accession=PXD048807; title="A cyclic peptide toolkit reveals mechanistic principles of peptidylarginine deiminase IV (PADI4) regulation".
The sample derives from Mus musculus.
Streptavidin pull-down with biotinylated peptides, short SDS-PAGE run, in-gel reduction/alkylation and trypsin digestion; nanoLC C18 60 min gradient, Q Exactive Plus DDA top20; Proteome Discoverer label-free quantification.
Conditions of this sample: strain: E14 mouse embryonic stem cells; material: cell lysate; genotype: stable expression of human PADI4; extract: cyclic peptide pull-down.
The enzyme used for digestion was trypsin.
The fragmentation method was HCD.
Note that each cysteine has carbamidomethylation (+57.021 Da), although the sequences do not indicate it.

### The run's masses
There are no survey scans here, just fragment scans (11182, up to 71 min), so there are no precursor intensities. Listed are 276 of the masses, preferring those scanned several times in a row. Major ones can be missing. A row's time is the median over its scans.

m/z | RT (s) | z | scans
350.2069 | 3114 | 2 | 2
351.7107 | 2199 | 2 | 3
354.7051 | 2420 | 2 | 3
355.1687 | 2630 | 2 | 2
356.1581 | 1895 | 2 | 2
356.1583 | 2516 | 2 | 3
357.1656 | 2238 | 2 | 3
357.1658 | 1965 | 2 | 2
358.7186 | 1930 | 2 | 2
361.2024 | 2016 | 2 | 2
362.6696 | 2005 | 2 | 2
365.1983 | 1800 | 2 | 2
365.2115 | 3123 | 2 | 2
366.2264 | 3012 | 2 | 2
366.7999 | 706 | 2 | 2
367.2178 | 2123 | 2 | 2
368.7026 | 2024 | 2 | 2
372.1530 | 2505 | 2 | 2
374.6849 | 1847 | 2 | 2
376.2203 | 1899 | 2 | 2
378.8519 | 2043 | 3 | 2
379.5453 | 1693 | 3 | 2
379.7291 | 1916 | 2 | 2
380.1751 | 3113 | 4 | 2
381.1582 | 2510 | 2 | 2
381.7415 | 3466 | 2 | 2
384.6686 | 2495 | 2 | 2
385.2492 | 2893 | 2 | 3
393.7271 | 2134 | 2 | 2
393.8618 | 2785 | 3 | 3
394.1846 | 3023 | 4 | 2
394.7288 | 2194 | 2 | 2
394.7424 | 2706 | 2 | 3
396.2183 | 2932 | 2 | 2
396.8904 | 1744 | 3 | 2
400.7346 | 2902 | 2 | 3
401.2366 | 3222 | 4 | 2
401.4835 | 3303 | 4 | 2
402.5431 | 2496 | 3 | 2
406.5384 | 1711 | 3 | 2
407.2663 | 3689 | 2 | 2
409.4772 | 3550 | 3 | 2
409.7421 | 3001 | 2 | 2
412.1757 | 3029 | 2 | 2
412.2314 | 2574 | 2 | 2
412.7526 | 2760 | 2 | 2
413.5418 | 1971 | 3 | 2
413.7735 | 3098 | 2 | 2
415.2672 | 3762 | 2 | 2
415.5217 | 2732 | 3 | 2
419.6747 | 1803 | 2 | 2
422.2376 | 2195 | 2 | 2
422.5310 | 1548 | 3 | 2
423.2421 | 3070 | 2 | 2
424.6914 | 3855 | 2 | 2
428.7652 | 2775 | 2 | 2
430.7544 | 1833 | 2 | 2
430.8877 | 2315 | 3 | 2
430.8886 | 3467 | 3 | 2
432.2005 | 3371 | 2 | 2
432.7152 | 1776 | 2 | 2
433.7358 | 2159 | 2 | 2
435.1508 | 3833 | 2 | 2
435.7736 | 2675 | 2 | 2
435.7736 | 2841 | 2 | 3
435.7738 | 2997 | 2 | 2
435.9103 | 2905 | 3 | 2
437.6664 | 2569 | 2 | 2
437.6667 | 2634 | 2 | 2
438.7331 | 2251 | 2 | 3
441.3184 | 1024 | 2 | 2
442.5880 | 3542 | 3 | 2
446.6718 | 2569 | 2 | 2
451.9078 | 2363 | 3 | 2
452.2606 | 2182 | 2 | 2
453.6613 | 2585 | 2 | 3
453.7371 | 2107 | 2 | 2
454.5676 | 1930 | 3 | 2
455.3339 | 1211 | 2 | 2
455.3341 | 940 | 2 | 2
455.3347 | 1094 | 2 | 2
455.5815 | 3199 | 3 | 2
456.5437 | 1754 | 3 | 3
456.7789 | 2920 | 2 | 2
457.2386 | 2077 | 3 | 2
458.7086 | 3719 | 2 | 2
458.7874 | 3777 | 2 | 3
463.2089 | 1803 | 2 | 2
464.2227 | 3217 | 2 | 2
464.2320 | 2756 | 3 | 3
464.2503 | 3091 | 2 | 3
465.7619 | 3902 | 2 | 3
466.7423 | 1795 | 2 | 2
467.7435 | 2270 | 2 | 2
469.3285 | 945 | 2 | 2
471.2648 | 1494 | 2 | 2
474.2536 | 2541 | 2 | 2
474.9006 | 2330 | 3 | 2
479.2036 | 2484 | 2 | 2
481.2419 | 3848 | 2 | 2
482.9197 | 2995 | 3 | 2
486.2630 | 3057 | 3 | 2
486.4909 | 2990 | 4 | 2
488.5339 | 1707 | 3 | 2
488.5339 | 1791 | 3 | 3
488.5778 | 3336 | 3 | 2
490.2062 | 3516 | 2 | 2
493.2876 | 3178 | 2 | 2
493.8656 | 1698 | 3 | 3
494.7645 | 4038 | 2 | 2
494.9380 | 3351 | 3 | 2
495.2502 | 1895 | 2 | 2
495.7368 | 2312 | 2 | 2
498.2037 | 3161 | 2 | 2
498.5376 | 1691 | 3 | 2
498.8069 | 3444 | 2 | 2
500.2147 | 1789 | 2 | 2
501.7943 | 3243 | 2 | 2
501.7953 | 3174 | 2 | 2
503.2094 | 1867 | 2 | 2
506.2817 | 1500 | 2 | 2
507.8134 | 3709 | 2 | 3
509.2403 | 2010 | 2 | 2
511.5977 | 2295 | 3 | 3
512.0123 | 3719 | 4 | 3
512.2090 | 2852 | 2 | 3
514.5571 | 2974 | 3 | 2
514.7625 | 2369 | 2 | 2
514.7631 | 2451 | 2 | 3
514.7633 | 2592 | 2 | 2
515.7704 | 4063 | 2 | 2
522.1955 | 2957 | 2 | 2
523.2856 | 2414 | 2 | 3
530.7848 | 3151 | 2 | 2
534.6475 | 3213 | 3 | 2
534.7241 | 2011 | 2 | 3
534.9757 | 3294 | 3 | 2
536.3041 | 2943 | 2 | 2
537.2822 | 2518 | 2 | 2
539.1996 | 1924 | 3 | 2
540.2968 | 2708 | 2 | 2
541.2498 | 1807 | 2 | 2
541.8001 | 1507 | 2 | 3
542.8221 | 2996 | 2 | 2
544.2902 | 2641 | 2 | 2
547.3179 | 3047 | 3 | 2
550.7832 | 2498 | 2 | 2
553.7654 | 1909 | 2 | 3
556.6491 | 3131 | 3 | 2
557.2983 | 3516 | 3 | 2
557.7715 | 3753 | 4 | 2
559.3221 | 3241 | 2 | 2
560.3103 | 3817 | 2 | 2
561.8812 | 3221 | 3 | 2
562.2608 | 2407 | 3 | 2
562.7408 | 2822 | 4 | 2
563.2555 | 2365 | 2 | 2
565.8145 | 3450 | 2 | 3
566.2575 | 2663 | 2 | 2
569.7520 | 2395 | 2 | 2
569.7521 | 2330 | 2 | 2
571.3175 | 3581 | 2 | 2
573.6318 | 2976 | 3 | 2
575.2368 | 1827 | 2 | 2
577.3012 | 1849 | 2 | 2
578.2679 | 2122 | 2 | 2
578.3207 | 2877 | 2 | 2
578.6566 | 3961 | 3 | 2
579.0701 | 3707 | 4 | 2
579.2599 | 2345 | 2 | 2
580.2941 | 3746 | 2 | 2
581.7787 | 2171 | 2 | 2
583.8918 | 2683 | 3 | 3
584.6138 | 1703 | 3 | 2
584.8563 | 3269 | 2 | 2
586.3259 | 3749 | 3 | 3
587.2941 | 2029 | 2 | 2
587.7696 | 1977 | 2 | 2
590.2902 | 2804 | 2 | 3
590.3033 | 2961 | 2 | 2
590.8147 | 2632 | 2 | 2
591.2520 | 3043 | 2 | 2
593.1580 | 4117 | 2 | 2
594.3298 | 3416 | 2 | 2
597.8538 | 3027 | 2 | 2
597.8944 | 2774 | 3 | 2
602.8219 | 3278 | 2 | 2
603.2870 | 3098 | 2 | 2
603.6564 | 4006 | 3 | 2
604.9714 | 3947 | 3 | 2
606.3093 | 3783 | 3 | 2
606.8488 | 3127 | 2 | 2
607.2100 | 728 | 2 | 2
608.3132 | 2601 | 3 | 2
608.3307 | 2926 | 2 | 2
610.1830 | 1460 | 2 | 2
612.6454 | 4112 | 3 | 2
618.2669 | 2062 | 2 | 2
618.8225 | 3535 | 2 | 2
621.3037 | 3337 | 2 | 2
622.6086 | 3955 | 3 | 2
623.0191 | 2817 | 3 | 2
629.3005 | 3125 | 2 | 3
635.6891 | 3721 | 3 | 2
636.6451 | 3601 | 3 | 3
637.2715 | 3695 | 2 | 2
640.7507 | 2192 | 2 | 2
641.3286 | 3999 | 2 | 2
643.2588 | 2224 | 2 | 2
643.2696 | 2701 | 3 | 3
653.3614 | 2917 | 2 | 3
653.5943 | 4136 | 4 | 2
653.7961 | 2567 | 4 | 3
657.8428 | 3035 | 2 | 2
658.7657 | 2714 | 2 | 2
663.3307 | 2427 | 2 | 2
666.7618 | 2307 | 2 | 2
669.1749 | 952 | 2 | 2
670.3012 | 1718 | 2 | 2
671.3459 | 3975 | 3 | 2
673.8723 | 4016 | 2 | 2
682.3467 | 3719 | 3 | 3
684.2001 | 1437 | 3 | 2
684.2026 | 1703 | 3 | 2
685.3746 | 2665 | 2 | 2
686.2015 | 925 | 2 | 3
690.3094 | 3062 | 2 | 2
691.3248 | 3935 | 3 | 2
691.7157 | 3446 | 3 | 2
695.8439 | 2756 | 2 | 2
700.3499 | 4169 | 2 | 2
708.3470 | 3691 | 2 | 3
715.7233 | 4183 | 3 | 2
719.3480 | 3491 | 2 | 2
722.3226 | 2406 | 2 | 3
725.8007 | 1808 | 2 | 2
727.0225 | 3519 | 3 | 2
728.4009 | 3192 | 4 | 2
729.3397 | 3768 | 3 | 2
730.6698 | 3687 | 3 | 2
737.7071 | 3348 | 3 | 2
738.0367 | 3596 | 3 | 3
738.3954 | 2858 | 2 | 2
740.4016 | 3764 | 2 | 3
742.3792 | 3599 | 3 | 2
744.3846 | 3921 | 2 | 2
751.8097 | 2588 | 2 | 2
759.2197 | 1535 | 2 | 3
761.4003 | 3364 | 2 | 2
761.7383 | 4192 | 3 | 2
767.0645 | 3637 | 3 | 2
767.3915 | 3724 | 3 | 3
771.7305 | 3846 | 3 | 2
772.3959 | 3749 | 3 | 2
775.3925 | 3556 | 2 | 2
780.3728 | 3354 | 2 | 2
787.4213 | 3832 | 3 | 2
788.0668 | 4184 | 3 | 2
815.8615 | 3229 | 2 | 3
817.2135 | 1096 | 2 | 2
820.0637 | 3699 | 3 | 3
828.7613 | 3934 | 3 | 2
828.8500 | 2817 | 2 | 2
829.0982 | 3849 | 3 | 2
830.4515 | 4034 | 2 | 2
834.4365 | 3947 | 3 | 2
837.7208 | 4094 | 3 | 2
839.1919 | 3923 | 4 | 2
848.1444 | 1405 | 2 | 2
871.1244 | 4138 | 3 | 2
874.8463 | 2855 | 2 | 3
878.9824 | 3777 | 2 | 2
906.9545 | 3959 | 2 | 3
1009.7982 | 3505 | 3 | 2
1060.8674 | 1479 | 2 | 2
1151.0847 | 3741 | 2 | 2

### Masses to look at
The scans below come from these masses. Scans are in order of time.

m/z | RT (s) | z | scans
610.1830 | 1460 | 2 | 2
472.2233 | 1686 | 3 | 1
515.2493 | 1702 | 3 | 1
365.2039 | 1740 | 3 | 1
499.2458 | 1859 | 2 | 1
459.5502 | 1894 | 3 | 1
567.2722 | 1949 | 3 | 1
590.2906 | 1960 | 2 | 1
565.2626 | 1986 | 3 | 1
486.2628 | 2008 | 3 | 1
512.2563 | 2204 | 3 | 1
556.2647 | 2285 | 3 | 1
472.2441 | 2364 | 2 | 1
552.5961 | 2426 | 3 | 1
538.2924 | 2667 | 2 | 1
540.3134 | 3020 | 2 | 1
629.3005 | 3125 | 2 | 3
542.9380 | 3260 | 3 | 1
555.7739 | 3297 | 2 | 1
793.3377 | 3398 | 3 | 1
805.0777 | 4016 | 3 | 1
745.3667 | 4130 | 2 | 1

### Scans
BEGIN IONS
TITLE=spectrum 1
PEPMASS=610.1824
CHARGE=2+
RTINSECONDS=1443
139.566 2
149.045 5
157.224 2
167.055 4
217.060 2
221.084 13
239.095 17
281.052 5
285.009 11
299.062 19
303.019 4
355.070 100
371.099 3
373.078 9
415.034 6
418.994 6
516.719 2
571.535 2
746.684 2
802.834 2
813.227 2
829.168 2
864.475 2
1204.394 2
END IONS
Fragment annotation: no assignments
Candidate: unassigned

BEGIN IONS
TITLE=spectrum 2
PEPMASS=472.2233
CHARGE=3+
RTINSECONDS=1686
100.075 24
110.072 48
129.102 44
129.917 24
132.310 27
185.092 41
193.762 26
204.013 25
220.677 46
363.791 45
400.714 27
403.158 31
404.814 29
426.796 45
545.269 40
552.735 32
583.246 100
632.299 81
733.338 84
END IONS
Fragment annotation: y5 = 545.27 | y6 = 632.30 | y7 = 733.34 | b8 = 583.25 | y1-H2O = 129.10 | a2 = 185.09 | imm(H) = 110.07
Candidate: DPGGAGGAVTSSSHSK (90%)

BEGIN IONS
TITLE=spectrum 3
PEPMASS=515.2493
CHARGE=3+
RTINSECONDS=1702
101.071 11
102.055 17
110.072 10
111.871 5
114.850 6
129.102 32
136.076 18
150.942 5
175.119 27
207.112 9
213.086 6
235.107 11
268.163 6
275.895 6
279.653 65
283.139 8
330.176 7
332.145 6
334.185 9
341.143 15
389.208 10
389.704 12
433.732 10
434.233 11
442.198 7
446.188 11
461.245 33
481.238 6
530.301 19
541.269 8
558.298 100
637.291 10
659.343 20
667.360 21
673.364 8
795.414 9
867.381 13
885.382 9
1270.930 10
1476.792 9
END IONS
Fragment annotation: y1 = 175.12 | y4 = 461.25 | y5 = 558.30 | y5^2 = 279.65 | y6 = 659.34 | y6^2 = 330.18 | b8 = 885.38 | y5-NH3 = 541.27 | b6-H2O = 637.29 | b8-H2O = 867.38 | a1 = 102.06 | int(PGQ) = 283.14 | int(TET) = 332.15 | int(PQD) = 341.14 | imm(Q) = 101.07
Candidate: EGKPQDTETPGQTR (90%)

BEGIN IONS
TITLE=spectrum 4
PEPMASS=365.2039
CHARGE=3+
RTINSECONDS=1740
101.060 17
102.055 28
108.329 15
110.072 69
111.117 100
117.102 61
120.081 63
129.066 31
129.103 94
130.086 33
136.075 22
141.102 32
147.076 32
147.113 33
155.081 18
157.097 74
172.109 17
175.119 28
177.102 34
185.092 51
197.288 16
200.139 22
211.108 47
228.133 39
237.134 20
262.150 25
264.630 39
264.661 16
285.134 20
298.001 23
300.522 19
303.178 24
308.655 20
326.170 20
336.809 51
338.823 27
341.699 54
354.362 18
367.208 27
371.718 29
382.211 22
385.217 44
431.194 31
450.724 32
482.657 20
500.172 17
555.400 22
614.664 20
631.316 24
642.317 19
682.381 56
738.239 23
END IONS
Fragment annotation: y1 = 147.11 | y3 = 385.22 | y6 = 682.38 | y6^2 = 341.70 | b2 = 228.13 | y1-H2O = 129.10 | y1-NH3 = 130.09 | y3-H2O = 367.21 | b2-NH3 = 211.11 | a2 = 200.14 | imm(H) = 110.07
Candidate: VQPSPTVHTK (55%); or something unlisted (45%)

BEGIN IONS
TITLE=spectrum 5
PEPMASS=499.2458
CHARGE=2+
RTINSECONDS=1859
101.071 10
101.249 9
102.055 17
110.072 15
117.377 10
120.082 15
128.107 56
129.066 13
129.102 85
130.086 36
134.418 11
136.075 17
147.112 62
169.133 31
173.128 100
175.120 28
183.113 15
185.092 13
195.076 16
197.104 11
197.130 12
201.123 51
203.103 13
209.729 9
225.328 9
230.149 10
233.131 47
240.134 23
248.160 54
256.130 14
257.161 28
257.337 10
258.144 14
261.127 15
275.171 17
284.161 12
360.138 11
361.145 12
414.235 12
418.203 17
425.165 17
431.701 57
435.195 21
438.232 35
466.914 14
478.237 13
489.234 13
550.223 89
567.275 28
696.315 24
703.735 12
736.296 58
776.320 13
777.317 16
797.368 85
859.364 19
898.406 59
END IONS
Fragment annotation: y1 = 147.11 | y2 = 275.17 | y3 = 438.23 | y4 = 567.28 | y5 = 696.32 | y6 = 797.37 | y7 = 898.41 | b2 = 201.12 | y1-H2O = 129.10 | y1-NH3 = 130.09 | y2-H2O = 257.16 | y2-NH3 = 258.14 | b2-H2O = 183.11 | b3-H2O = 284.16 | a2 = 173.13 | int(TEE) = 360.14 | imm(Q) = 101.07 | imm(E) = 102.06 | imm(Y) = 136.08
Candidate: VTTEEYQK (99%)

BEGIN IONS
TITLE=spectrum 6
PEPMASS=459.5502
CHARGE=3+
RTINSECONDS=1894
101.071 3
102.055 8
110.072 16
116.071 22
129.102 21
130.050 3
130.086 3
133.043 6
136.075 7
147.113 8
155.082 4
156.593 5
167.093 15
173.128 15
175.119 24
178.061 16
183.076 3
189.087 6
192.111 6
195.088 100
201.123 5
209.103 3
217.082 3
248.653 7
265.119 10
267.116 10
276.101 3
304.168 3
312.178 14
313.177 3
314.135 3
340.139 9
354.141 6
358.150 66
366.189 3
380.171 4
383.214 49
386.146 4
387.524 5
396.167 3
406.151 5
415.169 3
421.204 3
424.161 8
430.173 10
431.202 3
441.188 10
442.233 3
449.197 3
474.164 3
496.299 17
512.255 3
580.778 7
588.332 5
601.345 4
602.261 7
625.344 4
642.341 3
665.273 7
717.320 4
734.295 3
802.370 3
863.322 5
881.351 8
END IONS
Fragment annotation: no assignments
Candidate: none found

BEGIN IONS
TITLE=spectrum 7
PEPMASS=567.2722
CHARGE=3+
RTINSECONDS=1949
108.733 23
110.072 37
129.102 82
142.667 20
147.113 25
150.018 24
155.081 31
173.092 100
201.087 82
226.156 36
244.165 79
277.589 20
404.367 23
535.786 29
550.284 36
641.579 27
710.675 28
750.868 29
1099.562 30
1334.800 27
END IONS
Fragment annotation: y1 = 147.11 | y2 = 244.17 | y10 = 1099.56 | y10^2 = 550.28 | b2 = 201.09 | y1-H2O = 129.10 | y2-H2O = 226.16 | a2 = 173.09
Candidate: AEAEAEPKTEAEAEPK (90%)

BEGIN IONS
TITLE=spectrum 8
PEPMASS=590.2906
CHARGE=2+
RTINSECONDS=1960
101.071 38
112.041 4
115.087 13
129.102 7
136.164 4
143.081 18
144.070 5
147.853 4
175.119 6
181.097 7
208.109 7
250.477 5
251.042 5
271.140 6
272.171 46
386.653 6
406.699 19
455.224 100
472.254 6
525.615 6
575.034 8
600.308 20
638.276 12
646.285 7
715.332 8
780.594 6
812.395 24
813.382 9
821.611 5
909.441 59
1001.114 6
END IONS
Fragment annotation: y1 = 175.12 | y2 = 272.17 | y4 = 472.25 | y6 = 600.31 | y7 = 715.33 | y8 = 812.40 | y8^2 = 406.70 | y9 = 909.44 | y9^2 = 455.22 | b2 = 143.08 | b3 = 271.14 | a2 = 115.09 | imm(Q) = 101.07
Candidate: AAQPPDGAAEPR (99%)

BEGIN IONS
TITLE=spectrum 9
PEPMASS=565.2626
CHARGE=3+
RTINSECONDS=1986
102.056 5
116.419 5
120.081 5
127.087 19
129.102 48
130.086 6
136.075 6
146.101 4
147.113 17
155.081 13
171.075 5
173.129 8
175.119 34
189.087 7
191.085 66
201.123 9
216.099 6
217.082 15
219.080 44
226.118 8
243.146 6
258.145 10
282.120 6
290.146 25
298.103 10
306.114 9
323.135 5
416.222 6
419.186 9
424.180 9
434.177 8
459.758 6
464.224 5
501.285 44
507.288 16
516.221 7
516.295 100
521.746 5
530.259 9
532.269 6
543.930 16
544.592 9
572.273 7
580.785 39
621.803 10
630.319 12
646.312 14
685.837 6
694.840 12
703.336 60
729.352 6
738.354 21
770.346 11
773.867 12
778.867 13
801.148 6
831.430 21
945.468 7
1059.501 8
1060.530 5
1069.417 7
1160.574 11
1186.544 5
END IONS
Fragment annotation: y1 = 175.12 | y2 = 290.15 | y3 = 419.19 | y4 = 532.27 | y5 = 646.31 | y6 = 703.34 | y7 = 831.43 | y7^2 = 416.22 | y8 = 945.47 | y9 = 1059.50 | y9^2 = 530.26 | y10 = 1160.57 | y10^2 = 580.79 | y11^2 = 630.32 | y12^2 = 694.84 | y13^2 = 738.35 | y14^2 = 773.87 | b2 = 219.08 | b3 = 306.11 | y9-NH3^2 = 521.75 | y10-NH3^2 = 572.27 | y11-NH3^2 = 621.80 | y12-H2O^2 = 685.84 | y13-H2O^2 = 729.35 | b2-CH4SO = 155.08 | b5-H2O = 516.22 | a2 = 191.09 | parent-CH4SO^3 = 543.93 | int(VT-CO) = 173.13 | int(SE-CO) = 189.09 | int(VT) = 201.12 | int(TN) = 216.10 | int(SE) = 217.08 | int(NK) = 243.15 | imm(E) = 102.06
Candidate: M[+15.9949]ASEVTNNKGNLEDR (99%)

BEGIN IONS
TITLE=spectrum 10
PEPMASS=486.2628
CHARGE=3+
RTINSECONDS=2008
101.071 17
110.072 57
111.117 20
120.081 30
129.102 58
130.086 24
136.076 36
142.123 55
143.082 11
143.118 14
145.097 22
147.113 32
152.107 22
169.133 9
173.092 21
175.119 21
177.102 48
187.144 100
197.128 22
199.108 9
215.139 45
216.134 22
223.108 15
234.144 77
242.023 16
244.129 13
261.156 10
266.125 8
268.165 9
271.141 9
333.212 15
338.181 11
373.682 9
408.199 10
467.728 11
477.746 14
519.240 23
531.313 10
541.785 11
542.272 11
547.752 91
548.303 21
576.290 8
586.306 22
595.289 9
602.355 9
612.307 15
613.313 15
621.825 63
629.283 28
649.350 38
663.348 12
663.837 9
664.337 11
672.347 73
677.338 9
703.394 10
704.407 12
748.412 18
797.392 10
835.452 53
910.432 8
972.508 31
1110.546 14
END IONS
Fragment annotation: y1 = 147.11 | y2 = 234.14 | y3 = 333.21 | y6 = 548.30 | y7 = 649.35 | y8 = 748.41 | y9 = 835.45 | y10 = 972.51 | y12^2 = 586.31 | y13^2 = 621.83 | y14^2 = 672.35 | b2 = 215.14 | y1-H2O = 129.10 | y1-NH3 = 130.09 | y2-H2O = 216.13 | y11-H2O^2 = 541.79 | y11-NH3^2 = 542.27 | y13-NH3^2 = 613.31 | y14-H2O^2 = 663.35 | y14-NH3^2 = 663.84 | b2-H2O = 197.13 | b3-H2O = 268.17 | a2 = 187.14 | int(AA) = 143.08 | int(TA-CO) = 145.10 | int(TA) = 173.09 | int(TAA) = 244.13 | int(QH) = 266.13 | int(AAQ) = 271.14 | int(AAQH) = 408.20 | imm(Q) = 101.07 | imm(H) = 110.07 | y14-NH3^2+i = 664.34
Candidate: ITAAQHSVTGSAVSK (99%)

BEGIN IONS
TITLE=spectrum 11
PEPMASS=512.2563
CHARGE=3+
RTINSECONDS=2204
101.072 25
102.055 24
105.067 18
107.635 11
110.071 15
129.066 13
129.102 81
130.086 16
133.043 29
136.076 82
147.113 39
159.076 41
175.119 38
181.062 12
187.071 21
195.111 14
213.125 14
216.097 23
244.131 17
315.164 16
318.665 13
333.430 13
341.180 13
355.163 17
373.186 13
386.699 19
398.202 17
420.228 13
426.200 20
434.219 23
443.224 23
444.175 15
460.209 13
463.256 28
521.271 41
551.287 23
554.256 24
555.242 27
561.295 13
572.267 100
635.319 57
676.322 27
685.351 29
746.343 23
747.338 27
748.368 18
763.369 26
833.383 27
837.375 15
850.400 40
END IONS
Fragment annotation: y1 = 147.11 | y3 = 420.23 | y4 = 521.27 | y5 = 635.32 | y6 = 763.37 | y7 = 850.40 | b2 = 244.13 | b3 = 315.16 | b4 = 443.22 | b5 = 572.27 | b6 = 685.35 | b7^2 = 386.70 | y1-H2O = 129.10 | y1-NH3 = 130.09 | y6-NH3 = 746.34 | y6-H2O^2 = 373.19 | y7-NH3 = 833.38 | b4-NH3 = 426.20 | b5-H2O = 554.26 | b5-NH3 = 555.24 | int(DA-CO) = 159.08 | int(DA) = 187.07 | int(SQ) = 216.10 | int(DAQE) = 444.18 | imm(Q) = 101.07 | imm(E) = 102.06 | imm(C(cam)) = 133.04
Candidate: KDAQELSQNTCIK (99%)

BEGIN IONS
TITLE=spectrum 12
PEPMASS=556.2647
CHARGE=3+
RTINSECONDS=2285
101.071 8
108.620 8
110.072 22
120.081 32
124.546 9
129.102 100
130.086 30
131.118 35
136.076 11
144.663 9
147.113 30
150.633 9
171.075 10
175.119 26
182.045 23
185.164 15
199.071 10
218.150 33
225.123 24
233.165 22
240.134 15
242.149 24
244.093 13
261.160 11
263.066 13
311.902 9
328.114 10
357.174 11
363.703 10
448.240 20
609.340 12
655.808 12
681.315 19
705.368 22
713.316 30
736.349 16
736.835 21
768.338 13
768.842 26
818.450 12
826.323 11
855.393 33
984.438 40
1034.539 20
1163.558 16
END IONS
Fragment annotation: y1 = 147.11 | y2 = 218.15 | y4 = 448.24 | y6 = 705.37 | y7 = 818.45 | y9 = 1034.54 | y10 = 1163.56 | y11^2 = 655.81 | y12^2 = 713.32 | b2 = 242.15 | b3 = 357.17 | y1-H2O = 129.10 | y1-NH3 = 130.09 | y13-H2O^2 = 768.34 | y13-NH3^2 = 768.84 | b2-NH3 = 225.12 | imm(Q) = 101.07
Candidate: IQDM[+15.9949]ESELEKTEAK (99%)

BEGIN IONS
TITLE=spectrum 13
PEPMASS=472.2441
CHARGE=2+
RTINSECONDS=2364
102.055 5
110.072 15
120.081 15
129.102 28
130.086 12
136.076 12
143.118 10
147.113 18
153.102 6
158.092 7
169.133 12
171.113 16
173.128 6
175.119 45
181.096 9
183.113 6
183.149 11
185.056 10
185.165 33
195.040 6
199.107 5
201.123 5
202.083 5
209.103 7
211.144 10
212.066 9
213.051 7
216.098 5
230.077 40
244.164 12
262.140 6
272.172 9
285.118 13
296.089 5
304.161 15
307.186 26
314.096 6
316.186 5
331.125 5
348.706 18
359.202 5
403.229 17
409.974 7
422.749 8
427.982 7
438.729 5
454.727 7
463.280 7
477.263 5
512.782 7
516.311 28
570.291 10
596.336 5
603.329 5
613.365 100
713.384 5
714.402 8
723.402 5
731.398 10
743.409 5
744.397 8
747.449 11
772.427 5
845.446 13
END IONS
Fragment annotation: y1 = 175.12 | y2 = 304.16 | y3 = 403.23 | y4 = 516.31 | y5 = 613.37 | y5^2 = 307.19 | b2 = 230.08 | b3 = 331.13 | y1-NH3 = 158.09 | y5-NH3 = 596.34 | y6-H2O^2 = 348.71 | b2-H2O = 212.07 | b2-NH3 = 213.05 | b3-NH3 = 314.10 | a2 = 202.08 | int(TP-CO) = 171.11 | int(TP-H2O) = 181.10 | int(PL-CO) = 183.15 | int(TP) = 199.11 | int(PL) = 211.14 | int(NT) = 216.10 | imm(E) = 102.06
Candidate: DNTPLVER (99%)

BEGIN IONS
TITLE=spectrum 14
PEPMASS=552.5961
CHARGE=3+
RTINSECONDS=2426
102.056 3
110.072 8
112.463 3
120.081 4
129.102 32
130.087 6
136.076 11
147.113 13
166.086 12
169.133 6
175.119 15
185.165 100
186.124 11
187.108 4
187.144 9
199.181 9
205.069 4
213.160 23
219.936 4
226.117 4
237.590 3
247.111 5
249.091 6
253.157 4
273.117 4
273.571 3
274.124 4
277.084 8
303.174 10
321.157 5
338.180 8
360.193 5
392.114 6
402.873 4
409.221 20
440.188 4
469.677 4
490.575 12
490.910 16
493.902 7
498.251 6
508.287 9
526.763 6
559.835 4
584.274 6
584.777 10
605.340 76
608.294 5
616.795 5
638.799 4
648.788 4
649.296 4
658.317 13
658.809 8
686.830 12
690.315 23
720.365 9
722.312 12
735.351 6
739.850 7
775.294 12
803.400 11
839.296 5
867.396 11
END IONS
Fragment annotation: y1 = 175.12 | y2 = 338.18 | y3 = 409.22 | y4 = 508.29 | y5 = 605.34 | y5^2 = 303.17 | y6 = 720.37 | y7 = 867.40 | y8^2 = 498.25 | y9^2 = 526.76 | y10^2 = 584.27 | y11^2 = 648.79 | y12^2 = 722.31 | b2 = 213.16 | b3 = 360.19 | y2-NH3 = 321.16 | y7-CH4SO = 803.40 | y11-CH4SO^2 = 616.80 | y12-CH4SO^2 = 690.32 | a2 = 185.17 | int(GK) = 186.12 | int(VM[+15.9949]) = 247.11 | int(M[+15.9949]E-CO) = 249.09 | int(M[+15.9949]E) = 277.08 | int(M[+15.9949]ED) = 392.11 | imm(E) = 102.06 | imm(Y) = 136.08
Candidate: LVM[+15.9949]EDGKM[+15.9949]DPVAYR (99%)

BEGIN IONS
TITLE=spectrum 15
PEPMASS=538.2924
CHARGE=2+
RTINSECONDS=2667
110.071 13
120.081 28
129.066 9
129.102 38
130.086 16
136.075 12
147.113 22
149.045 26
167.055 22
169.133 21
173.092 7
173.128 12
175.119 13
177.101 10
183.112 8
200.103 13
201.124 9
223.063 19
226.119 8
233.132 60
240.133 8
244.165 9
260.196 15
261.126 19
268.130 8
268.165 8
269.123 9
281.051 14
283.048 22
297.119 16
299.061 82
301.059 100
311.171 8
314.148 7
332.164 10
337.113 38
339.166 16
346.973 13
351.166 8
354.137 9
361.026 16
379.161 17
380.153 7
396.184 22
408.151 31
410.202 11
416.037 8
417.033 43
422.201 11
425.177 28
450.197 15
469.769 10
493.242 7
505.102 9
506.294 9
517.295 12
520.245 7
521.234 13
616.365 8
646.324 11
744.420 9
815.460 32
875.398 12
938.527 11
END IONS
Fragment annotation: y1 = 147.11 | y2 = 260.20 | y4 = 517.30 | y5 = 616.37 | y6 = 744.42 | y7 = 815.46 | b2 = 261.13 | b3 = 332.16 | y1-H2O = 129.10 | y1-NH3 = 130.09 | b3-CH4SO = 268.17 | b3-H2O = 314.15 | a2 = 233.13 | parent-CH4SO^2 = 506.29
Candidate: M[+15.9949]LAQVQELK (99%)

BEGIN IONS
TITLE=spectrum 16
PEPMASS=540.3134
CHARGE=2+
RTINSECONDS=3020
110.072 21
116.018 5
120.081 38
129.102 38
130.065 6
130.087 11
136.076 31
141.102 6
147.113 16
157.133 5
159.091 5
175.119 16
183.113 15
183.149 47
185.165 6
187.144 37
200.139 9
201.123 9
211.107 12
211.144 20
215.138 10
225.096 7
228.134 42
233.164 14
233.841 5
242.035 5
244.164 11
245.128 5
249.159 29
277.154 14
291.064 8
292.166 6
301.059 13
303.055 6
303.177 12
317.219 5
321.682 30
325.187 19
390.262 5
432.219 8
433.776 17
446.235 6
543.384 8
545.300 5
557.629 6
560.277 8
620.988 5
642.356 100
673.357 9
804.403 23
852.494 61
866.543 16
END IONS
Fragment annotation: y1 = 175.12 | y2 = 303.18 | y3 = 432.22 | y4 = 545.30 | y5 = 642.36 | y5^2 = 321.68 | y7 = 852.49 | b2 = 228.13 | b3 = 325.19 | b2-NH3 = 211.11 | a2 = 200.14
Candidate: INPLPIEQR (99%)

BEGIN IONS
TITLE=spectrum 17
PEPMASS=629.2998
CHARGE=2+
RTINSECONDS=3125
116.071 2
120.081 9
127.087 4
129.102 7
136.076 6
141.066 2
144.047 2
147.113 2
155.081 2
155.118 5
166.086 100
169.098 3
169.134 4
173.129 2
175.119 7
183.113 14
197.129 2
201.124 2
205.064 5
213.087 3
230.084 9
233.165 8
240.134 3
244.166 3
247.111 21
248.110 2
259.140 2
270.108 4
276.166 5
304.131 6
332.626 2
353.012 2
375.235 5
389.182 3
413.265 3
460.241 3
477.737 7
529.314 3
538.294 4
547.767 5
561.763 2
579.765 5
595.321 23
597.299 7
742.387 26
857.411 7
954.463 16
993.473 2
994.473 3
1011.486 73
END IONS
Fragment annotation: y1 = 175.12 | y2 = 276.17 | y3 = 375.24 | y4 = 538.29 | y5 = 595.32 | y6 = 742.39 | y7 = 857.41 | y8 = 954.46 | y8^2 = 477.74 | y9 = 1011.49 | y10^2 = 579.77 | b2 = 247.11 | b3 = 304.13 | y2-NH3 = 259.14 | y9-H2O = 993.47 | y9-NH3 = 994.47 | y10-CH4SO^2 = 547.77 | b2-CH4SO = 183.11 | b3-CH4SO = 240.13 | parent-CH4SO^2 = 597.30 | int(GP-CO) = 127.09 | int(GP) = 155.08 | int(VT-CO) = 173.13 | int(VT) = 201.12 | int(M[+15.9949]G) = 205.06 | int(PN[+0.9840]) = 213.09 | int(GPN[+0.9840]) = 270.11 | imm(F) = 120.08 | imm(Y) = 136.08
Candidate: VM[+15.9949]GPN[+0.9840]FGYVTR (99%)

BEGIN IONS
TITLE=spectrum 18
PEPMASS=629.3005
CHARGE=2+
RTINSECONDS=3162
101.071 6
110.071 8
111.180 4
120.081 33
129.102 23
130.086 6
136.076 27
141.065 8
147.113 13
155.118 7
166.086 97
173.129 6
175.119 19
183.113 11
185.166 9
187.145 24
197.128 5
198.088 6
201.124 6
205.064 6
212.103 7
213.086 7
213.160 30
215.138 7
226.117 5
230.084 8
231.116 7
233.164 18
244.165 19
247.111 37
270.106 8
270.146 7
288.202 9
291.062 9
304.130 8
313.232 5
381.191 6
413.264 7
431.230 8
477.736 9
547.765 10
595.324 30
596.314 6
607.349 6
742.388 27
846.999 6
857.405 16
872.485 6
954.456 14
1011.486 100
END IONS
The same precursor as scan 17. Recurring here: that scan's b3, y1, y5, y6, y7, y8, y8^2 and y9.
Fragment annotation: y1 = 175.12 | y5 = 595.32 | y6 = 742.39 | y7 = 857.41 | y8 = 954.46 | y8^2 = 477.74 | y9 = 1011.49 | b2 = 247.11 | b3 = 304.13 | b2-CH4SO = 183.11 | int(VT-CO) = 173.13 | int(VT) = 201.12 | int(M[+15.9949]G) = 205.06 | int(PN[+0.9840]) = 213.09 | int(GPN[+0.9840]) = 270.11 | imm(F) = 120.08 | imm(Y) = 136.08
Candidate: VM[+15.9949]GPN[+0.9840]FGYVTR (99%)

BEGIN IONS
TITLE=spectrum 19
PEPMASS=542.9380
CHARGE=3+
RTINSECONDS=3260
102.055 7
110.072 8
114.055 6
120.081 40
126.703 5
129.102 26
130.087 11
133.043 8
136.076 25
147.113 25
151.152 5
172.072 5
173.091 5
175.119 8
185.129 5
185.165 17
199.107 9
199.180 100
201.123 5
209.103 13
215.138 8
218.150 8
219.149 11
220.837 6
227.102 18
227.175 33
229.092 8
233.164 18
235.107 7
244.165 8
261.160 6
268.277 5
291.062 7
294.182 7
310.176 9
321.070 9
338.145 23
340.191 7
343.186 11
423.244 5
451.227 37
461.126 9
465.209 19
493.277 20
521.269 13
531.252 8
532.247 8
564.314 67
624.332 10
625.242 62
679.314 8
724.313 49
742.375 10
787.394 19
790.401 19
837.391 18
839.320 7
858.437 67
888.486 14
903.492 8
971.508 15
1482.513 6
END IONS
Fragment annotation: y1 = 147.11 | y2 = 218.15 | y4 = 465.21 | y5 = 625.24 | y6 = 724.31 | y7 = 837.39 | y9^2 = 532.25 | b2 = 209.10 | b3 = 338.15 | b4 = 451.23 | b5 = 564.31 | b7 = 790.40 | b8 = 903.49 | y1-H2O = 129.10 | y1-NH3 = 130.09 | y2-NH3 = 201.12 | int(HEIL) = 493.28 | imm(E) = 102.06 | imm(H) = 110.07 | imm(C(cam)) = 133.04
Candidate: AHEILPELVCCSAK (99%)

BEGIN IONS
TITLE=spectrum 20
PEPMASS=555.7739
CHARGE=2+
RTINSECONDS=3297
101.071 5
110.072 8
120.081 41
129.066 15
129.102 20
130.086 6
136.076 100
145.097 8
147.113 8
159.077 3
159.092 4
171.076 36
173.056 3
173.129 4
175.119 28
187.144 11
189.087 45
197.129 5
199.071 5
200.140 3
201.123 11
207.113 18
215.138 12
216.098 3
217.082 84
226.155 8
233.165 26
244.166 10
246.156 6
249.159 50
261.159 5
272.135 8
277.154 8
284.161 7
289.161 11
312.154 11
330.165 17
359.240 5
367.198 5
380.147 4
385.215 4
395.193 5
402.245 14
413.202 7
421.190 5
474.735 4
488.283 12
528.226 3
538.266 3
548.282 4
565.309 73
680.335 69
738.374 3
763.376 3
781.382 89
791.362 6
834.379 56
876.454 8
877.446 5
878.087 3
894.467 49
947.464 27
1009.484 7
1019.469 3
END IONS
Fragment annotation: y1 = 175.12 | y2 = 289.16 | y3 = 402.25 | y4 = 565.31 | y5 = 680.34 | y6 = 781.38 | y7 = 894.47 | b2 = 217.08 | b3 = 330.17 | y2-NH3 = 272.14 | y3-NH3 = 385.22 | y4-NH3 = 548.28 | y6-H2O = 763.38 | y7-H2O = 876.45 | y7-NH3 = 877.45 | b2-H2O = 199.07 | b3-H2O = 312.15 | b4-H2O = 413.20 | b5-H2O = 528.23 | a2 = 189.09 | int(LT-CO) = 187.14 | int(LT-H2O) = 197.13 | int(LT) = 215.14 | int(YL-CO) = 249.16 | int(YL) = 277.15 | int(TDY) = 380.15 | imm(Y) = 136.08
Candidate: TDLTDYLNR (99%)

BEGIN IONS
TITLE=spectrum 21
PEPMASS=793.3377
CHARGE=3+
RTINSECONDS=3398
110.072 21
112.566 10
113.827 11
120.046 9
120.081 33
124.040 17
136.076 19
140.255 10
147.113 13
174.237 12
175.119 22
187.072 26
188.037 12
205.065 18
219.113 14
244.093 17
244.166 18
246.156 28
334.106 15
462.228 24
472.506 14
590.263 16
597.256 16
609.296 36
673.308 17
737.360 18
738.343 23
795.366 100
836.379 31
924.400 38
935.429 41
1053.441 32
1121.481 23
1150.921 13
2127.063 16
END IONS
Fragment annotation: no assignments
Candidate: no confident match

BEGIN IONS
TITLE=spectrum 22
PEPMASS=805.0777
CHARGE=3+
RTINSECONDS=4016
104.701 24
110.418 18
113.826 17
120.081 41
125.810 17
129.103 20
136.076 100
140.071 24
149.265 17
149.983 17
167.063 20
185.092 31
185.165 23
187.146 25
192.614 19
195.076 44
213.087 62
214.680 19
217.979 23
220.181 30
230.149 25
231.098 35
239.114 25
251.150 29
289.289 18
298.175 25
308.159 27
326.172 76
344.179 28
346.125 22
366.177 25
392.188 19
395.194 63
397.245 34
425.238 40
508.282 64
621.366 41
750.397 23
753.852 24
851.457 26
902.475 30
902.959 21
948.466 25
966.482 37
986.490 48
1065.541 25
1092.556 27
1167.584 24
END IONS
Fragment annotation: y3 = 395.19 | y4 = 508.28 | y5 = 621.37 | y6 = 750.40 | y7 = 851.46 | y8 = 966.48 | y9 = 1065.54 | b2 = 231.10 | b3 = 344.18 | y1-H2O = 129.10 | y2-H2O = 230.15 | y8-H2O = 948.47 | b2-H2O = 213.09 | b3-H2O = 326.17 | b4-H2O = 425.24 | b10-H2O = 1167.58 | int(TH) = 239.11 | int(HL) = 251.15 | int(DTE) = 346.13 | int(HLD) = 366.18 | imm(Y) = 136.08
Candidate: ETLVYLTHLDYVDTEIIM[+15.9949]TK (90%)

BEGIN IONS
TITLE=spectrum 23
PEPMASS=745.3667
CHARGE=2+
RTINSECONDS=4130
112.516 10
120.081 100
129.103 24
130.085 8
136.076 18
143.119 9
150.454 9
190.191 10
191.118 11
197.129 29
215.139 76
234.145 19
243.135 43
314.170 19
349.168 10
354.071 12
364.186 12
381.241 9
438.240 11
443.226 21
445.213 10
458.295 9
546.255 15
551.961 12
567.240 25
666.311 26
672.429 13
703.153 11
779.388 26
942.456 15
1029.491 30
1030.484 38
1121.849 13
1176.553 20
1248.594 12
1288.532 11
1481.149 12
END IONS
Fragment annotation: y2 = 234.15 | y3 = 349.17 | y4 = 567.24 | y5 = 666.31 | y6 = 779.39 | y7 = 942.46 | y8 = 1029.49 | y9 = 1176.55 | b2 = 243.14 | b3 = 314.17 | y1-H2O = 129.10 | y1-NH3 = 130.09 | b4-H2O = 443.23 | a2 = 215.14 | int(SYL) = 364.19 | int(LVW[+31.9898]D) = 546.26 | imm(F) = 120.08 | imm(Y) = 136.08
Candidate: ELAFSYLVW[+31.9898]DSK (90%)

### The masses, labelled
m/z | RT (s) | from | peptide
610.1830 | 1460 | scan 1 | unlabelled
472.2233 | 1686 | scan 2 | DPGGAGGAVTSSSHSK
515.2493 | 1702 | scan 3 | EGKPQDTETPGQTR
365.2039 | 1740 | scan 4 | VQPSPTVHTK (uncertain)
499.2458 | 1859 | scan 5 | VTTEEYQK
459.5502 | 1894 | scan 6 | unlabelled
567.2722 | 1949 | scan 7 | AEAEAEPKTEAEAEPK
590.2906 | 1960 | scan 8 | AAQPPDGAAEPR
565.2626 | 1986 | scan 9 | M[+15.9949]ASEVTNNKGNLEDR
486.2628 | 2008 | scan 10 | ITAAQHSVTGSAVSK
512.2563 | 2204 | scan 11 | KDAQELSQNTCIK
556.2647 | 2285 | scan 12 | IQDM[+15.9949]ESELEKTEAK
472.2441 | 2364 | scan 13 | DNTPLVER
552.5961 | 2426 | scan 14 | LVM[+15.9949]EDGKM[+15.9949]DPVAYR
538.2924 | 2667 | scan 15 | M[+15.9949]LAQVQELK
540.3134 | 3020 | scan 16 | INPLPIEQR
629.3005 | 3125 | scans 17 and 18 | VM[+15.9949]GPN[+0.9840]FGYVTR
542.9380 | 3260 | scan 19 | AHEILPELVCCSAK
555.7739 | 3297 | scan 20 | TDLTDYLNR
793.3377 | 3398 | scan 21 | unlabelled
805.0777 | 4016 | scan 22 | ETLVYLTHLDYVDTEIIM[+15.9949]TK
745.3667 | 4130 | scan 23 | ELAFSYLVW[+31.9898]DSK